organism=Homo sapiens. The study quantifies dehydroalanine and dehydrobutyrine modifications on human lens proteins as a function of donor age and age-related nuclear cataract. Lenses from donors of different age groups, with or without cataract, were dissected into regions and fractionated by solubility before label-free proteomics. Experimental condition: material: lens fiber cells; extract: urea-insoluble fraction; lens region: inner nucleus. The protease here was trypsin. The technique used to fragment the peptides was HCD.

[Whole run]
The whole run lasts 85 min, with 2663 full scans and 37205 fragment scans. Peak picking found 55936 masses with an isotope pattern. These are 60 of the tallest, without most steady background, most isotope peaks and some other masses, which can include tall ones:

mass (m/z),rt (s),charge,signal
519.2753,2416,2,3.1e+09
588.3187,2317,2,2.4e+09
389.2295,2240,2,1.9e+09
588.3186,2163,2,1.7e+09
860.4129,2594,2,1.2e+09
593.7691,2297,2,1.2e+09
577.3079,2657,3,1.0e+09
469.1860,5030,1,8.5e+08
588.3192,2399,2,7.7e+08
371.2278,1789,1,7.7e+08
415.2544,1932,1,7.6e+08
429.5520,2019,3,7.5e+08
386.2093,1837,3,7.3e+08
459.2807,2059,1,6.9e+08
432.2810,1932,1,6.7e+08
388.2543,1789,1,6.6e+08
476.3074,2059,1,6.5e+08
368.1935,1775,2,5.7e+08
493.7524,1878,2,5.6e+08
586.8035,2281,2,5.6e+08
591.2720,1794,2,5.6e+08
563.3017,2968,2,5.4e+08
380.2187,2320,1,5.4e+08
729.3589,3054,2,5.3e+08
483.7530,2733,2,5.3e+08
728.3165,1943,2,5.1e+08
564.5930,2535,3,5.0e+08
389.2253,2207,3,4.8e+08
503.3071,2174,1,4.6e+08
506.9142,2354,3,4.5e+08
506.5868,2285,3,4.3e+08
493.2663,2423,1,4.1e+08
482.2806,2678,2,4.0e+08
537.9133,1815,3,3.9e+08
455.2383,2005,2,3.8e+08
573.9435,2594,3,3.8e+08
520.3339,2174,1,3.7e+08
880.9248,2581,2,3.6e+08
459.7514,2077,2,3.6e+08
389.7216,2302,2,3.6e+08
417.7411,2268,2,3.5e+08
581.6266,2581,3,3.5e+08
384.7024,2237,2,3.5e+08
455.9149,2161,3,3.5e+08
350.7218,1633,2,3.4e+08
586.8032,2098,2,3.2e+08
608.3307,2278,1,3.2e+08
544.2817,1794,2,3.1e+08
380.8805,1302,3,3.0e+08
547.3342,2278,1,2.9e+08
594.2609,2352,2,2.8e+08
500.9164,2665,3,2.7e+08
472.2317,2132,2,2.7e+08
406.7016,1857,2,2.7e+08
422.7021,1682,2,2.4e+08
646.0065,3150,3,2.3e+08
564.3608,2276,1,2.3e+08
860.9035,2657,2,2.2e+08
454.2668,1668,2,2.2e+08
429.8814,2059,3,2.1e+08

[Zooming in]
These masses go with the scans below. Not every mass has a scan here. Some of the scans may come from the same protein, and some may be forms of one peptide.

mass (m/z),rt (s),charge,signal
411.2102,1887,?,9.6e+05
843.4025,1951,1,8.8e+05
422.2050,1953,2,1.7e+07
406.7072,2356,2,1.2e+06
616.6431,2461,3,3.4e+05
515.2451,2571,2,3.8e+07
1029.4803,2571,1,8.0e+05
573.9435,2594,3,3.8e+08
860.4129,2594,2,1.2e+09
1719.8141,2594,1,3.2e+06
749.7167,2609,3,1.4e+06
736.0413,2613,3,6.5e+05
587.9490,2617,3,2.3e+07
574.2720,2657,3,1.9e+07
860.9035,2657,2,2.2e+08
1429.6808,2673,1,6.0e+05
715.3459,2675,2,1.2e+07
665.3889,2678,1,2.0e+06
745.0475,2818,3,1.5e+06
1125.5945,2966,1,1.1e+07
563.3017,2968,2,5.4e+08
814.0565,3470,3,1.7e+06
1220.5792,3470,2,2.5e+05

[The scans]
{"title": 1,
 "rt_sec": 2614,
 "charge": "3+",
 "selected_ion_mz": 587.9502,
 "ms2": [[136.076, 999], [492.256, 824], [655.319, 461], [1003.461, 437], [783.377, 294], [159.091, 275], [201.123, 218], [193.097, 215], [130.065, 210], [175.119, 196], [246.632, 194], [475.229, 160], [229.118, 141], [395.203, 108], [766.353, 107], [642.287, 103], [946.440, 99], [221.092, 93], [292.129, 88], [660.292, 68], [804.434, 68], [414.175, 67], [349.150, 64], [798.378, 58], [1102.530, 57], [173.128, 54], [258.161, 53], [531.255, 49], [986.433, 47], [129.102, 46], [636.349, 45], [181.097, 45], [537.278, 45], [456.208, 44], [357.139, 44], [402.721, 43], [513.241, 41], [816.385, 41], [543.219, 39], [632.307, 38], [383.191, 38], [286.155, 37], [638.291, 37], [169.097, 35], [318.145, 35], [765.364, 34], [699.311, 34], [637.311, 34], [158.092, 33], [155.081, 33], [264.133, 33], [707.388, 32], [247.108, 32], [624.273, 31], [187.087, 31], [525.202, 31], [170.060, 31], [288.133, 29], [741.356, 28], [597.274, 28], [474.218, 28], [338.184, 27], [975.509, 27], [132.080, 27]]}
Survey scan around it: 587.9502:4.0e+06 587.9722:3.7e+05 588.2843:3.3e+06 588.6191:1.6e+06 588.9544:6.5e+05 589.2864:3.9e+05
Identified fragments: 175.119 = y1 +R | 338.184 = y2 +Y | 395.203 = y3 +G | 492.256 = y4 +P | 246.632 = y4++ | 655.319 = y5 +Y | 783.377 = y6 +Q | 946.440 = y7 +Y | 1003.461 = y8 +G | 1102.530 = y9 +V | 229.118 = b2 +(ac)-VS | 474.218 = b5 +SGT | 660.292 = b6 +W | 816.385 = b8 +VG | 158.092 = y1-NH3 | 475.229 = y4-NH3 | 638.291 = y5-NH3 | 766.353 = y6-NH3 | 986.433 = y8-NH3 | 456.208 = b5-H2O | 642.287 = b6-H2O | 741.356 = b7-H2O | 798.378 = b8-H2O | 201.123 = a2 | 632.307 = a6 | 155.081 = int(PG) | 193.097 = int(GY-CO) | 221.092 = int(GY) | 258.161 = int(WV-CO) | 264.133 = int(YQ-CO) | 286.155 = int(WV) | 288.133 = int(TW) | 292.129 = int(YQ) | 318.145 = int(YPG) | 349.150 = int(GYQ) | 136.076 = imm Y | 159.091 = imm W
Call: (ac)-VSSGTWVGYQYPGYR
P(correct): 80%

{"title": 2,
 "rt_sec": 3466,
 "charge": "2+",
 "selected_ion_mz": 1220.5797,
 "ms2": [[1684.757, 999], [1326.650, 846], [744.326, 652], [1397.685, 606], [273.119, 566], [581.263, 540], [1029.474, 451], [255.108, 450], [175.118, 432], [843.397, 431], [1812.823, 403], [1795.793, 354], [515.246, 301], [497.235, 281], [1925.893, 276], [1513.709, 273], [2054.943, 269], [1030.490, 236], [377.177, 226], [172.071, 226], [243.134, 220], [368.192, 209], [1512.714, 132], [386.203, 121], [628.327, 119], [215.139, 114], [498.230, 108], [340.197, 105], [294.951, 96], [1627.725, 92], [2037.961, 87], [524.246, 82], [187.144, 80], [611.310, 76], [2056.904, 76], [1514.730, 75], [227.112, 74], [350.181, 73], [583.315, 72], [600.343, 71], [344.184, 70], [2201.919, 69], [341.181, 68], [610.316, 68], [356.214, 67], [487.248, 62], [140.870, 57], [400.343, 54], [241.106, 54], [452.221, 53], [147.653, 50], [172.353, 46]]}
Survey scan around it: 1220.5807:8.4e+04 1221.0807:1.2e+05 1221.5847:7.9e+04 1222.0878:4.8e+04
Identified fragments: 175.118 = y1 +R | 377.177 = y3 +SD | 524.246 = y4 +F | 581.263 = y5 +G | 744.326 = y6 +Y | 843.397 = y7 +V | 1029.474 = y8 +W | 1326.650 = y11 +PSL | 1397.685 = y12 +A | 1512.714 = y13 +D | 1627.725 = y14 +D | 1684.757 = y15 +G | 1812.823 = y16 +Q | 1925.893 = y17 +I | 2054.943 = y18 +E | 172.071 = b2 +GN | 273.119 = b3 +T | 386.203 = b4 +I | 515.246 = b5 +E | 628.327 = b6 +I | 1795.793 = y16-NH3 | 255.108 = b3-H2O | 368.192 = b4-H2O | 497.235 = b5-H2O | 610.316 = b6-H2O | 611.310 = b6-NH3 | 487.248 = a5 | 187.144 = int(TI-CO) | 215.139 = int(TI) | 243.134 = int(IE) | 344.184 = int(TIE)
Call: GNTIEIQGDDAPSLWVYGFSDR
P(correct): 99%

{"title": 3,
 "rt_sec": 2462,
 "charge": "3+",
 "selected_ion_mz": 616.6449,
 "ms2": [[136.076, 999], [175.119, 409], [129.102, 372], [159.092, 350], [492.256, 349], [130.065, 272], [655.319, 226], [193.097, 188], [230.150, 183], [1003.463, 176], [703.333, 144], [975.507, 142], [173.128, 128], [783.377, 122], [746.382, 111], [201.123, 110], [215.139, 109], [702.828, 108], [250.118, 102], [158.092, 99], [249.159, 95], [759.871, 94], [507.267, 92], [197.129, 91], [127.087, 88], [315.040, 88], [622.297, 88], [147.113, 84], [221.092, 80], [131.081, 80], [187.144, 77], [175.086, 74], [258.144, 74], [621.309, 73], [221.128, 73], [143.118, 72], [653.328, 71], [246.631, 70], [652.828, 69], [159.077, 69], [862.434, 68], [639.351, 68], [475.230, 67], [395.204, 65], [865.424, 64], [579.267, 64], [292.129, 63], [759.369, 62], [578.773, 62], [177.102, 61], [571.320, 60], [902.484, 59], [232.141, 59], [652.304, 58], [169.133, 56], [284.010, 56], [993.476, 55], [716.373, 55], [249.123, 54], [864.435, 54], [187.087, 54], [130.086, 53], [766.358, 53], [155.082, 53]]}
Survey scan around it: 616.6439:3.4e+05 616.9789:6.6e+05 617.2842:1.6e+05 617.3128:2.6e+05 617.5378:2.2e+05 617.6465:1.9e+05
Identified fragments: 175.119 = y1 +R | 395.204 = y3 +GY | 492.256 = y4 +P | 246.631 = y4++ | 655.319 = y5 +Y | 783.377 = y6 +Q | 1003.463 = y8 +GY | 746.382 = b7 | 158.092 = y1-NH3 | 475.230 = y4-NH3 | 766.358 = y6-NH3 | 221.128 = b5-H2O++ | 127.087 = int(PG-CO) | 131.081 = int(GT-CO) | 155.082 = int(PG) | 159.077 = int(GT) | 193.097 = int(GY-CO) | 221.092 = int(GY) | 292.129 = int(YQ) | 136.076 = imm Y | 159.092 = imm W
Call: KVSSGTWVGYQYPGYR
P(correct): 99%

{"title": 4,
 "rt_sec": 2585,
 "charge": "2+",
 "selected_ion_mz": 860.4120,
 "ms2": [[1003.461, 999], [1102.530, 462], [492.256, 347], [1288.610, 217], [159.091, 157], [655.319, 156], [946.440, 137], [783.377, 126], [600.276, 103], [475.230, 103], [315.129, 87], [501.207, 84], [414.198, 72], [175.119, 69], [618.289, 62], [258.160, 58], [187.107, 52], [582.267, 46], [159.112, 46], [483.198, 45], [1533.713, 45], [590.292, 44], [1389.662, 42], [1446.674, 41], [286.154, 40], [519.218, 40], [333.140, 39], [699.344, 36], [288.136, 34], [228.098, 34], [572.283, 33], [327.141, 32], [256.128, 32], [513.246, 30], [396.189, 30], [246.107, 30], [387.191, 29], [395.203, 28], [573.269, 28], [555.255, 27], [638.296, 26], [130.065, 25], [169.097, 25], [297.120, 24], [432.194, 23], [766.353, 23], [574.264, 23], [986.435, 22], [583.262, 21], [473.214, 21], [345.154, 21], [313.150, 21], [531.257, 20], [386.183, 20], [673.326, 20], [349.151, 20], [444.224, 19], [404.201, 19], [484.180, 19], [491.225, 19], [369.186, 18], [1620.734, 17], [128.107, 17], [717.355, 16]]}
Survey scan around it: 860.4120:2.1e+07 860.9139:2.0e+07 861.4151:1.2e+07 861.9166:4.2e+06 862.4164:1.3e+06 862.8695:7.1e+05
Compared with scan 3, the neutral mass is about 128.10 Da lighter. Recurring here: scan 3's y1, y3, y4, y5, y6 and y8. Moved by the same mass: scan 3's b7 to 618.289 (b6 here).
Identified fragments: 175.119 = y1 +R | 395.203 = y3 +GY | 492.256 = y4 +P | 655.319 = y5 +Y | 783.377 = y6 +Q | 946.440 = y7 +Y | 1003.461 = y8 +G | 1102.530 = y9 +V | 1288.610 = y10 +W | 1389.662 = y11 +T | 1446.674 = y12 +G | 1533.713 = y13 +S | 1620.734 = y14 +S | 187.107 = b2 +VS | 618.289 = b6 | 717.355 = b7 +V | 475.230 = y4-NH3 | 638.296 = y5-NH3 | 766.353 = y6-NH3 | 986.435 = y8-NH3 | 169.097 = b2-H2O | 256.128 = b3-H2O | 313.150 = b4-H2O | 414.198 = b5-H2O | 600.276 = b6-H2O | 699.344 = b7-H2O | 159.112 = a2 | 590.292 = a6 | 228.098 = int(SGT-H2O) | 246.107 = int(SGT) | 258.160 = int(WV-CO) | 286.154 = int(WV) | 288.136 = int(TW) | 333.140 = int(SSGT) | 345.154 = int(GTW) | 349.151 = int(GYQ) | 444.224 = int(GTWV) | 159.091 = imm W
Call: VSSGTWVGYQYPGYR
P(correct): 99%

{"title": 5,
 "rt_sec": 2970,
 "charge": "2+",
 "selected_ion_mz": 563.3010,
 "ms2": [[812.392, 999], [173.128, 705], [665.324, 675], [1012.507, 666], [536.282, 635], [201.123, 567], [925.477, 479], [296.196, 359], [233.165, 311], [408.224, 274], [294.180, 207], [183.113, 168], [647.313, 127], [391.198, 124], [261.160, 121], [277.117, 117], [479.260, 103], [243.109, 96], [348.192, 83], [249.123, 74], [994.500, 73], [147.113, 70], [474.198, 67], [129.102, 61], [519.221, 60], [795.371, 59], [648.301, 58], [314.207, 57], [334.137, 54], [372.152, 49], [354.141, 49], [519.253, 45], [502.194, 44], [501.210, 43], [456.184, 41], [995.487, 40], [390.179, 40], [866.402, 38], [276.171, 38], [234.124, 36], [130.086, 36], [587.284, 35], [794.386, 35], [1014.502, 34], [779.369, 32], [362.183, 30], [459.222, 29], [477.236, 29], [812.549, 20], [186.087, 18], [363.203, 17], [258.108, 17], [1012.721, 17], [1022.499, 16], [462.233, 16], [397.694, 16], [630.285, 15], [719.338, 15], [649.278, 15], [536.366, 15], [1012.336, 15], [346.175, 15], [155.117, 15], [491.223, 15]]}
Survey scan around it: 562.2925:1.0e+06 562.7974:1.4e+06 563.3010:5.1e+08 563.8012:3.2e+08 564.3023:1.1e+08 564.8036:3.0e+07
Identified fragments: 147.113 = y1 +K | 294.180 = y2 +F | 408.224 = y3 +N | 479.260 = y4 +A | 536.282 = y5 +G | 665.324 = y6 +E | 812.392 = y7 +F | 925.477 = y8 +L | 1012.507 = y9 +S | 201.123 = b2 +IS | 314.207 = b3 +L | 129.102 = y1-H2O | 130.086 = y1-NH3 | 276.171 = y2-H2O | 391.198 = y3-NH3 | 462.233 = y4-NH3 | 519.253 = y5-NH3 | 647.313 = y6-H2O | 648.301 = y6-NH3 | 794.386 = y7-H2O | 795.371 = y7-NH3 | 397.694 = y7-H2O++ | 994.500 = y9-H2O | 995.487 = y9-NH3 | 183.113 = b2-H2O | 296.196 = b3-H2O | 173.128 = a2 | 186.087 = int(AN) | 233.165 = int(LF-CO) | 243.109 = int(GAN) | 249.123 = int(FE-CO) | 258.108 = int(EGA) | 261.160 = int(LF) | 277.117 = int(FE) | 334.137 = int(FEG) | 348.192 = int(SLF) | 372.152 = int(EGAN) | 390.179 = int(GANF) | 477.236 = int(SLFE)
Call: ISLFEGANFK
P(correct): 99%

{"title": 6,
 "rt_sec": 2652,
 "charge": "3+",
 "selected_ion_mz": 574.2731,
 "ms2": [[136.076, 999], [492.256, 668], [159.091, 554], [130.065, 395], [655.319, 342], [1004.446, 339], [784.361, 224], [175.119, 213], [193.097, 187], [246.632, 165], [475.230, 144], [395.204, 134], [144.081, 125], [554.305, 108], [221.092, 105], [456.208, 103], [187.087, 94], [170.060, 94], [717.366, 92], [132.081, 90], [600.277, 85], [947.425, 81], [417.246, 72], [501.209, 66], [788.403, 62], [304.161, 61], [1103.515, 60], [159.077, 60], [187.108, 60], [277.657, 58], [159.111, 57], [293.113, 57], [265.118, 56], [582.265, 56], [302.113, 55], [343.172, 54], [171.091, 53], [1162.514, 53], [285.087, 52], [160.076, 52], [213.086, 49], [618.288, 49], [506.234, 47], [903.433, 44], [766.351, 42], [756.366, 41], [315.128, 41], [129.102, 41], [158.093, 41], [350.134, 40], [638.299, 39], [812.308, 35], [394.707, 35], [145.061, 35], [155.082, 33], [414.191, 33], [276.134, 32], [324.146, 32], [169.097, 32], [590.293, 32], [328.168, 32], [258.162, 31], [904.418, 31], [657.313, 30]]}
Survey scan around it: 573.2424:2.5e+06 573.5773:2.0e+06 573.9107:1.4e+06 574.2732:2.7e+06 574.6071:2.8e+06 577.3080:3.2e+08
Compared with scan 4, this peptide measures about 0.99 Da heavier. The peaks in common include scan 4's b2, b6, y1, y3, y4 and y5. Shifted by that mass: that scan's y6 to 784.361, y7 to 947.425, y8 to 1004.446, y9 to 1103.515.
Identified fragments: 175.119 = y1 +R | 395.204 = y3 +GY | 492.256 = y4 +P | 246.632 = y4++ | 655.319 = y5 +Y | 784.361 = y6 +Q(deam) | 947.425 = y7 +Y | 1004.446 = y8 +G | 1103.515 = y9 +V | 187.108 = b2 +VS | 618.288 = b6 | 158.093 = y1-NH3 | 475.230 = y4-NH3 | 638.299 = y5-NH3 | 169.097 = b2-H2O | 600.277 = b6-H2O | 756.366 = b8-H2O | 159.111 = a2 | 590.293 = a6 | 145.061 = int(SG) | 155.082 = int(PG) | 159.077 = int(GT) | 193.097 = int(GY-CO) | 221.092 = int(GY) | 265.118 = int(YQ(deam)-CO) | 293.113 = int(YQ(deam)) | 350.134 = int(GYQ(deam)) | 136.076 = imm Y | 159.091 = imm W
Call: VSSGTWVGYQ(deam)YPGYR
P(correct): 99%

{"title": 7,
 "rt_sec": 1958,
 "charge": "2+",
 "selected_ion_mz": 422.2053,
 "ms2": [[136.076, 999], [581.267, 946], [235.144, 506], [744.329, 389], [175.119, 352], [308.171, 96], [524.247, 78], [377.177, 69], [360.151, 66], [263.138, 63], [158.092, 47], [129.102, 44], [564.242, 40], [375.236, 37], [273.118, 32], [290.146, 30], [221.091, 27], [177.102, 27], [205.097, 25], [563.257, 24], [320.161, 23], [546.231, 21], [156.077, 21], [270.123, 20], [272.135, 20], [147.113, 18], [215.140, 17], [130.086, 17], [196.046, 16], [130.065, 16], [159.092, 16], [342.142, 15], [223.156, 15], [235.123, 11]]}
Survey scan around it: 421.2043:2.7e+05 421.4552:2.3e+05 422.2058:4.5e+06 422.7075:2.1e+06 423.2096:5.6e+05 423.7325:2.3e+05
Relative to scan 2, the neutral mass is about 1596.75 Da lighter. Shared peaks include scan 2's y1, y3, y4, y5 and y6.
Identified fragments: 175.119 = y1 +R | 290.146 = y2 +D | 377.177 = y3 +S | 524.247 = y4 +F | 581.267 = y5 +G | 744.329 = y6 +Y | 263.138 = b2 +VY | 320.161 = b3 +G | 158.092 = y1-NH3 | 272.135 = y2-H2O | 273.118 = y2-NH3 | 360.151 = y3-NH3 | 563.257 = y5-H2O | 564.242 = y5-NH3 | 235.144 = a2 | 177.102 = int(GF-CO) | 205.097 = int(GF) | 221.091 = int(YG) | 136.076 = imm Y
Call: VYGFSDR
P(correct): 99%

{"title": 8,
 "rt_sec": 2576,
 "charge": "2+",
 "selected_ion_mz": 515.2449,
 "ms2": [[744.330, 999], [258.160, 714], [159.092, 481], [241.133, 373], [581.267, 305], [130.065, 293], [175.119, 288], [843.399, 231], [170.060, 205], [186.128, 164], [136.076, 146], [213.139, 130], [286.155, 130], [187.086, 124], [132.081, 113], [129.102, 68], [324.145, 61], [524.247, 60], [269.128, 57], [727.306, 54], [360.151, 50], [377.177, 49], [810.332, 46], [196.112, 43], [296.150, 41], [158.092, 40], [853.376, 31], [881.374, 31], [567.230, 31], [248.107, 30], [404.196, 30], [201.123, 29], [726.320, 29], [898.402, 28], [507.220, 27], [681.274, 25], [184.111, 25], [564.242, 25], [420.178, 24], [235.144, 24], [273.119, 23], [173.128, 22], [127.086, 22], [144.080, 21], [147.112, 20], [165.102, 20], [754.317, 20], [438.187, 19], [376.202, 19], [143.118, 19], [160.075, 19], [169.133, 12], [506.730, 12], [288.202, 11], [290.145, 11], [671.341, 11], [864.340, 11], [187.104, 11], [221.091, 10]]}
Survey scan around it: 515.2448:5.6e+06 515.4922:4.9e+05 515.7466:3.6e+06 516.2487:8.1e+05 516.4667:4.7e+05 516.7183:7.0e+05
Relative to scan 7, this peptide measures about 186.08 Da heavier. Recurring here: that scan's y1, y2, y3, y4, y5 and y6.
Identified fragments: 175.119 = y1 +R | 290.145 = y2 +D | 377.177 = y3 +S | 524.247 = y4 +F | 581.267 = y5 +G | 744.330 = y6 +Y | 843.399 = y7 +V | 286.155 = b2 +WV | 158.092 = y1-NH3 | 273.119 = y2-NH3 | 360.151 = y3-NH3 | 507.220 = y4-NH3 | 564.242 = y5-NH3 | 726.320 = y6-H2O | 727.306 = y6-NH3 | 258.160 = a2 | 506.730 = parent-NH3++ | 221.091 = int(YG) | 136.076 = imm Y | 159.092 = imm W
Call: WVYGFSDR
P(correct): 99%

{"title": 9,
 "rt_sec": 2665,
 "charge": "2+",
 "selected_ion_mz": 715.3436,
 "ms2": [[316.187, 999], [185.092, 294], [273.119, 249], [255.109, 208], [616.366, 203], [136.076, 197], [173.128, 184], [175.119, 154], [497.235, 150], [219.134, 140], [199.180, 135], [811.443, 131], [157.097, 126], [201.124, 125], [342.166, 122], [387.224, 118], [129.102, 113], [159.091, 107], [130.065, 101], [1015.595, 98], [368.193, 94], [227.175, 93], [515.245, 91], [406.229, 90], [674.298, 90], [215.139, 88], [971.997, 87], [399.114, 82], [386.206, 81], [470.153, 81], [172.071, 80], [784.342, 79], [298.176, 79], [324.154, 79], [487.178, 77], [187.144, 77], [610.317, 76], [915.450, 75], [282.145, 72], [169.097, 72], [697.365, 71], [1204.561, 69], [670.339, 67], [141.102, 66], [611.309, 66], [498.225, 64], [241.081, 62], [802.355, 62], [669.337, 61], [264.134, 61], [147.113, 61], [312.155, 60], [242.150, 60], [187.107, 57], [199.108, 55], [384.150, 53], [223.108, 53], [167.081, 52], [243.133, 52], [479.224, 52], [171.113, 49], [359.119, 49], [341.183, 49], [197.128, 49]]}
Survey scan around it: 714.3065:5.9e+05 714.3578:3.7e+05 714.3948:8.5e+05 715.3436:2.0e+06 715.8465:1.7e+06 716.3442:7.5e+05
Compared with scan 2, this peptide measures about 1010.47 Da lighter. The peaks in common include that scan's b2, b3, b4 and b5. Moved by the same mass: that scan's y11 to 316.187 (y3 here), y15 to 674.298 (y7 here), y16 to 802.355 (y8 here).
Identified fragments: 219.134 = y2 +SL | 316.187 = y3 +P | 387.224 = y4 +A | 674.298 = y7 +GDD | 802.355 = y8 +Q | 172.071 = b2 +GN | 273.119 = b3 +T | 386.206 = b4 +I | 515.245 = b5 +E | 201.124 = y2-H2O | 298.176 = y3-H2O | 784.342 = y8-H2O | 255.109 = b3-H2O | 368.193 = b4-H2O | 497.235 = b5-H2O | 610.317 = b6-H2O | 611.309 = b6-NH3 | 141.102 = int(AP-CO) | 157.097 = int(PS-CO) | 167.081 = int(PS-H2O) | 169.097 = int(AP) | 185.092 = int(PS) | 187.144 = int(TI-CO) | 197.128 = int(TI-H2O) | 215.139 = int(TI) | 242.150 = int(IQ) | 243.133 = int(IE) | 359.119 = int(GDDA)
Call: GNTIEIQGDDAPSL
P(correct): 99%

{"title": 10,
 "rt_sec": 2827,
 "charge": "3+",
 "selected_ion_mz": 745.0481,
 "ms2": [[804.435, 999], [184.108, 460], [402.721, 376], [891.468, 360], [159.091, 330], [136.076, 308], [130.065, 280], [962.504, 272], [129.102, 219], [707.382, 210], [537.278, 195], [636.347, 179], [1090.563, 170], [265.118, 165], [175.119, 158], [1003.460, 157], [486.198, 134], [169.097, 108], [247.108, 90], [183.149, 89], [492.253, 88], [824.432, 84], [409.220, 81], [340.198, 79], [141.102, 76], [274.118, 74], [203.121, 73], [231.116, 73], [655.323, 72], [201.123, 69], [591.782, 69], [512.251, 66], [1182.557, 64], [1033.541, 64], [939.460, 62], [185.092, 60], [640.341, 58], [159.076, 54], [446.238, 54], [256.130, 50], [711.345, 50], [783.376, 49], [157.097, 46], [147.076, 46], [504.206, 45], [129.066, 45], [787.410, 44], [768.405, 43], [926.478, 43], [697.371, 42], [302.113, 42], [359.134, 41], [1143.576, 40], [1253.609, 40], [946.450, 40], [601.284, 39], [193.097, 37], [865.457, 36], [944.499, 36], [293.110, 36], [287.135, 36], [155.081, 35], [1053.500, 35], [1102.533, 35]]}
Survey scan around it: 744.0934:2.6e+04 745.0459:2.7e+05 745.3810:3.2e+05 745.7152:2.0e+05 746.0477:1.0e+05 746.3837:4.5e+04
Identified fragments: 175.119 = y1 +R | 492.253 = y4 +PGY | 655.323 = y5 +Y | 783.376 = y6 +Q | 946.450 = y7 +Y | 1003.460 = y8 +G | 1102.533 = y9 +V | 287.135 = b3 +(carb)-VGS | 939.460 = b18-H2O++ | 136.076 = imm Y | 159.091 = imm W
Call: (carb)-VGSVKVSSGTWVGYQYPGYR
P(correct): 20%
Other contenders: VGSVK(carb)VSSGTWVGYQYPGYR, probability 15%
The site of the modification is ambiguous.

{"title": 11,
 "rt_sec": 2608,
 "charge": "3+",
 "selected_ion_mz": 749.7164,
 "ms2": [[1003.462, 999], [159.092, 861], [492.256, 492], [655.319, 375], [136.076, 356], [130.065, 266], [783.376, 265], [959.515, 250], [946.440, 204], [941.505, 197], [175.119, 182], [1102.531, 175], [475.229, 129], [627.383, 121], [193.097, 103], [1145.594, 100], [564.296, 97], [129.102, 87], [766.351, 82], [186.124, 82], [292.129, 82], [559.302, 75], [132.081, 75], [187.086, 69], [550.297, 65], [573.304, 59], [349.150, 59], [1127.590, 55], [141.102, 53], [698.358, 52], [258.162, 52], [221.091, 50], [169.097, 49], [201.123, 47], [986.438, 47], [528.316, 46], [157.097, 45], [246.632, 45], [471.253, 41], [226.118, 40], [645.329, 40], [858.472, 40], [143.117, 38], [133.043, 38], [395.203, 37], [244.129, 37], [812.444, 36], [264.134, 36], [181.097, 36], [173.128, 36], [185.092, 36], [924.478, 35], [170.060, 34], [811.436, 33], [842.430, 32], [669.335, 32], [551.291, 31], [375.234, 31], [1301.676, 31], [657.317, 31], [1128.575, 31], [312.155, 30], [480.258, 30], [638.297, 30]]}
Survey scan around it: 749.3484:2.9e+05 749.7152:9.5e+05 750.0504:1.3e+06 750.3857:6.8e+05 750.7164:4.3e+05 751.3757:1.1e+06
Against scan 3, the neutral mass is about 399.21 Da heavier. Recurring here: that scan's y1, y3, y4, y4++, y5, y6 and y8. Shifted by that mass: that scan's b7 to 1145.594 (b11 here).
Identified fragments: 175.119 = y1 +R | 395.203 = y3 +GY | 492.256 = y4 +P | 246.632 = y4++ | 655.319 = y5 +Y | 783.376 = y6 +Q | 946.440 = y7 +Y | 1003.462 = y8 +G | 1102.531 = y9 +V | 157.097 = b2 +VG | 244.129 = b3 +S | 528.316 = b5 +VK(cam) | 627.383 = b6 +V | 858.472 = b9 +SSG | 959.515 = b10 +T | 480.258 = b10++ | 1145.594 = b11 +W | 573.304 = b11++ | 1301.676 = b13 +VG | 475.229 = y4-NH3 | 638.297 = y5-NH3 | 766.351 = y6-NH3 | 986.438 = y8-NH3 | 226.118 = b3-H2O | 941.505 = b10-H2O | 471.253 = b10-H2O++ | 1127.590 = b11-H2O | 1128.575 = b11-NH3 | 564.296 = b11-H2O++ | 129.102 = a2 | 193.097 = int(GY-CO) | 221.091 = int(GY) | 264.134 = int(YQ-CO) | 292.129 = int(YQ) | 349.150 = int(GYQ) | 136.076 = imm Y | 159.092 = imm W
Call: VGSVK(cam)VSSGTWVGYQYPGYR
P(correct): 70%

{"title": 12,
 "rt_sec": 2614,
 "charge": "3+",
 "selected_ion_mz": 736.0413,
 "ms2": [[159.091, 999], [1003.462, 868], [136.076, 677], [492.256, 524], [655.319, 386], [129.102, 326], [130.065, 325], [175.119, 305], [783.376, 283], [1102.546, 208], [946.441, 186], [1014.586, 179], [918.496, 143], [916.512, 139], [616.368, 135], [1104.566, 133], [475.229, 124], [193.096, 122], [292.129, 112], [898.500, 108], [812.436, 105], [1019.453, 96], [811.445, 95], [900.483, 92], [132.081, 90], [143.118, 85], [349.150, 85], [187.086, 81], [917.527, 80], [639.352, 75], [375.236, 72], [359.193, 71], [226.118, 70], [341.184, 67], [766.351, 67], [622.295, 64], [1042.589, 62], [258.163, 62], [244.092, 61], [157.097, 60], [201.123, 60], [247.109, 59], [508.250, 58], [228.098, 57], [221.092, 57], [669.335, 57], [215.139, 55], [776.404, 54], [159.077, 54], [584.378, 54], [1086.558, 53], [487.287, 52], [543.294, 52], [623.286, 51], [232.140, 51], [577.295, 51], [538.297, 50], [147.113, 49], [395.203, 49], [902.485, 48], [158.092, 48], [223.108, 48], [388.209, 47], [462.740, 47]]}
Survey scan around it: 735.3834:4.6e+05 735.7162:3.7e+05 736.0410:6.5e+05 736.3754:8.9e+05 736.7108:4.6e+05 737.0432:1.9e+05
Identified fragments: no ion series assigned
Call: unassigned

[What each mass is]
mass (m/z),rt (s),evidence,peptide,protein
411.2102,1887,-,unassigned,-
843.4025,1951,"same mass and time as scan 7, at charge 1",VYGFSDR,CRYBB1
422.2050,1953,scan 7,VYGFSDR,CRYBB1
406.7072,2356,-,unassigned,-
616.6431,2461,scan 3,KVSSGTWVGYQYPGYR,CRYBB1
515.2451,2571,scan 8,WVYGFSDR,CRYBB1
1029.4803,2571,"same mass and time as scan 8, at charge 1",WVYGFSDR,CRYBB1
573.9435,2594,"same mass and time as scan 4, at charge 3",VSSGTWVGYQYPGYR,CRYBB1
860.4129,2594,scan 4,VSSGTWVGYQYPGYR,CRYBB1
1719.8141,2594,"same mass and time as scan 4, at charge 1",VSSGTWVGYQYPGYR,CRYBB1
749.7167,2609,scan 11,VGSVK(cam)VSSGTWVGYQYPGYR (uncertain),"CRYBB1, if the peptide is right"
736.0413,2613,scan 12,unassigned,-
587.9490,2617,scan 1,(ac)-VSSGTWVGYQYPGYR (uncertain),"CRYBB1, if the peptide is right"
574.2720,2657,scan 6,VSSGTWVGYQ(deam)YPGYR,CRYBB1
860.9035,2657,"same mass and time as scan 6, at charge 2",VSSGTWVGYQ(deam)YPGYR,CRYBB1
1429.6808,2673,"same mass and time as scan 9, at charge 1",GNTIEIQGDDAPSL,CRYBB1
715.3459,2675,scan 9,GNTIEIQGDDAPSL,CRYBB1
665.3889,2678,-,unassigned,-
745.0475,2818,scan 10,(carb)-VGSVKVSSGTWVGYQYPGYR (only a guess),"CRYBB1, if the peptide is right"
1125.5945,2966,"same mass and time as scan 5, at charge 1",ISLFEGANFK,CRYBB1
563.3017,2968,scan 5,ISLFEGANFK,CRYBB1
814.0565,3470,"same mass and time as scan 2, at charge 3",GNTIEIQGDDAPSLWVYGFSDR,CRYBB1
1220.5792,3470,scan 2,GNTIEIQGDDAPSLWVYGFSDR,CRYBB1

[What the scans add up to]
- Scans 2, 3, 4, 5, 6, 7, 8 and 9: 7 peptides of Beta-crystallin B1 (CRYBB1, P53674). These scans cover residues 151-182 and 187-202 of its 252 residues. Scans 1, 10 and 11 may belong here too.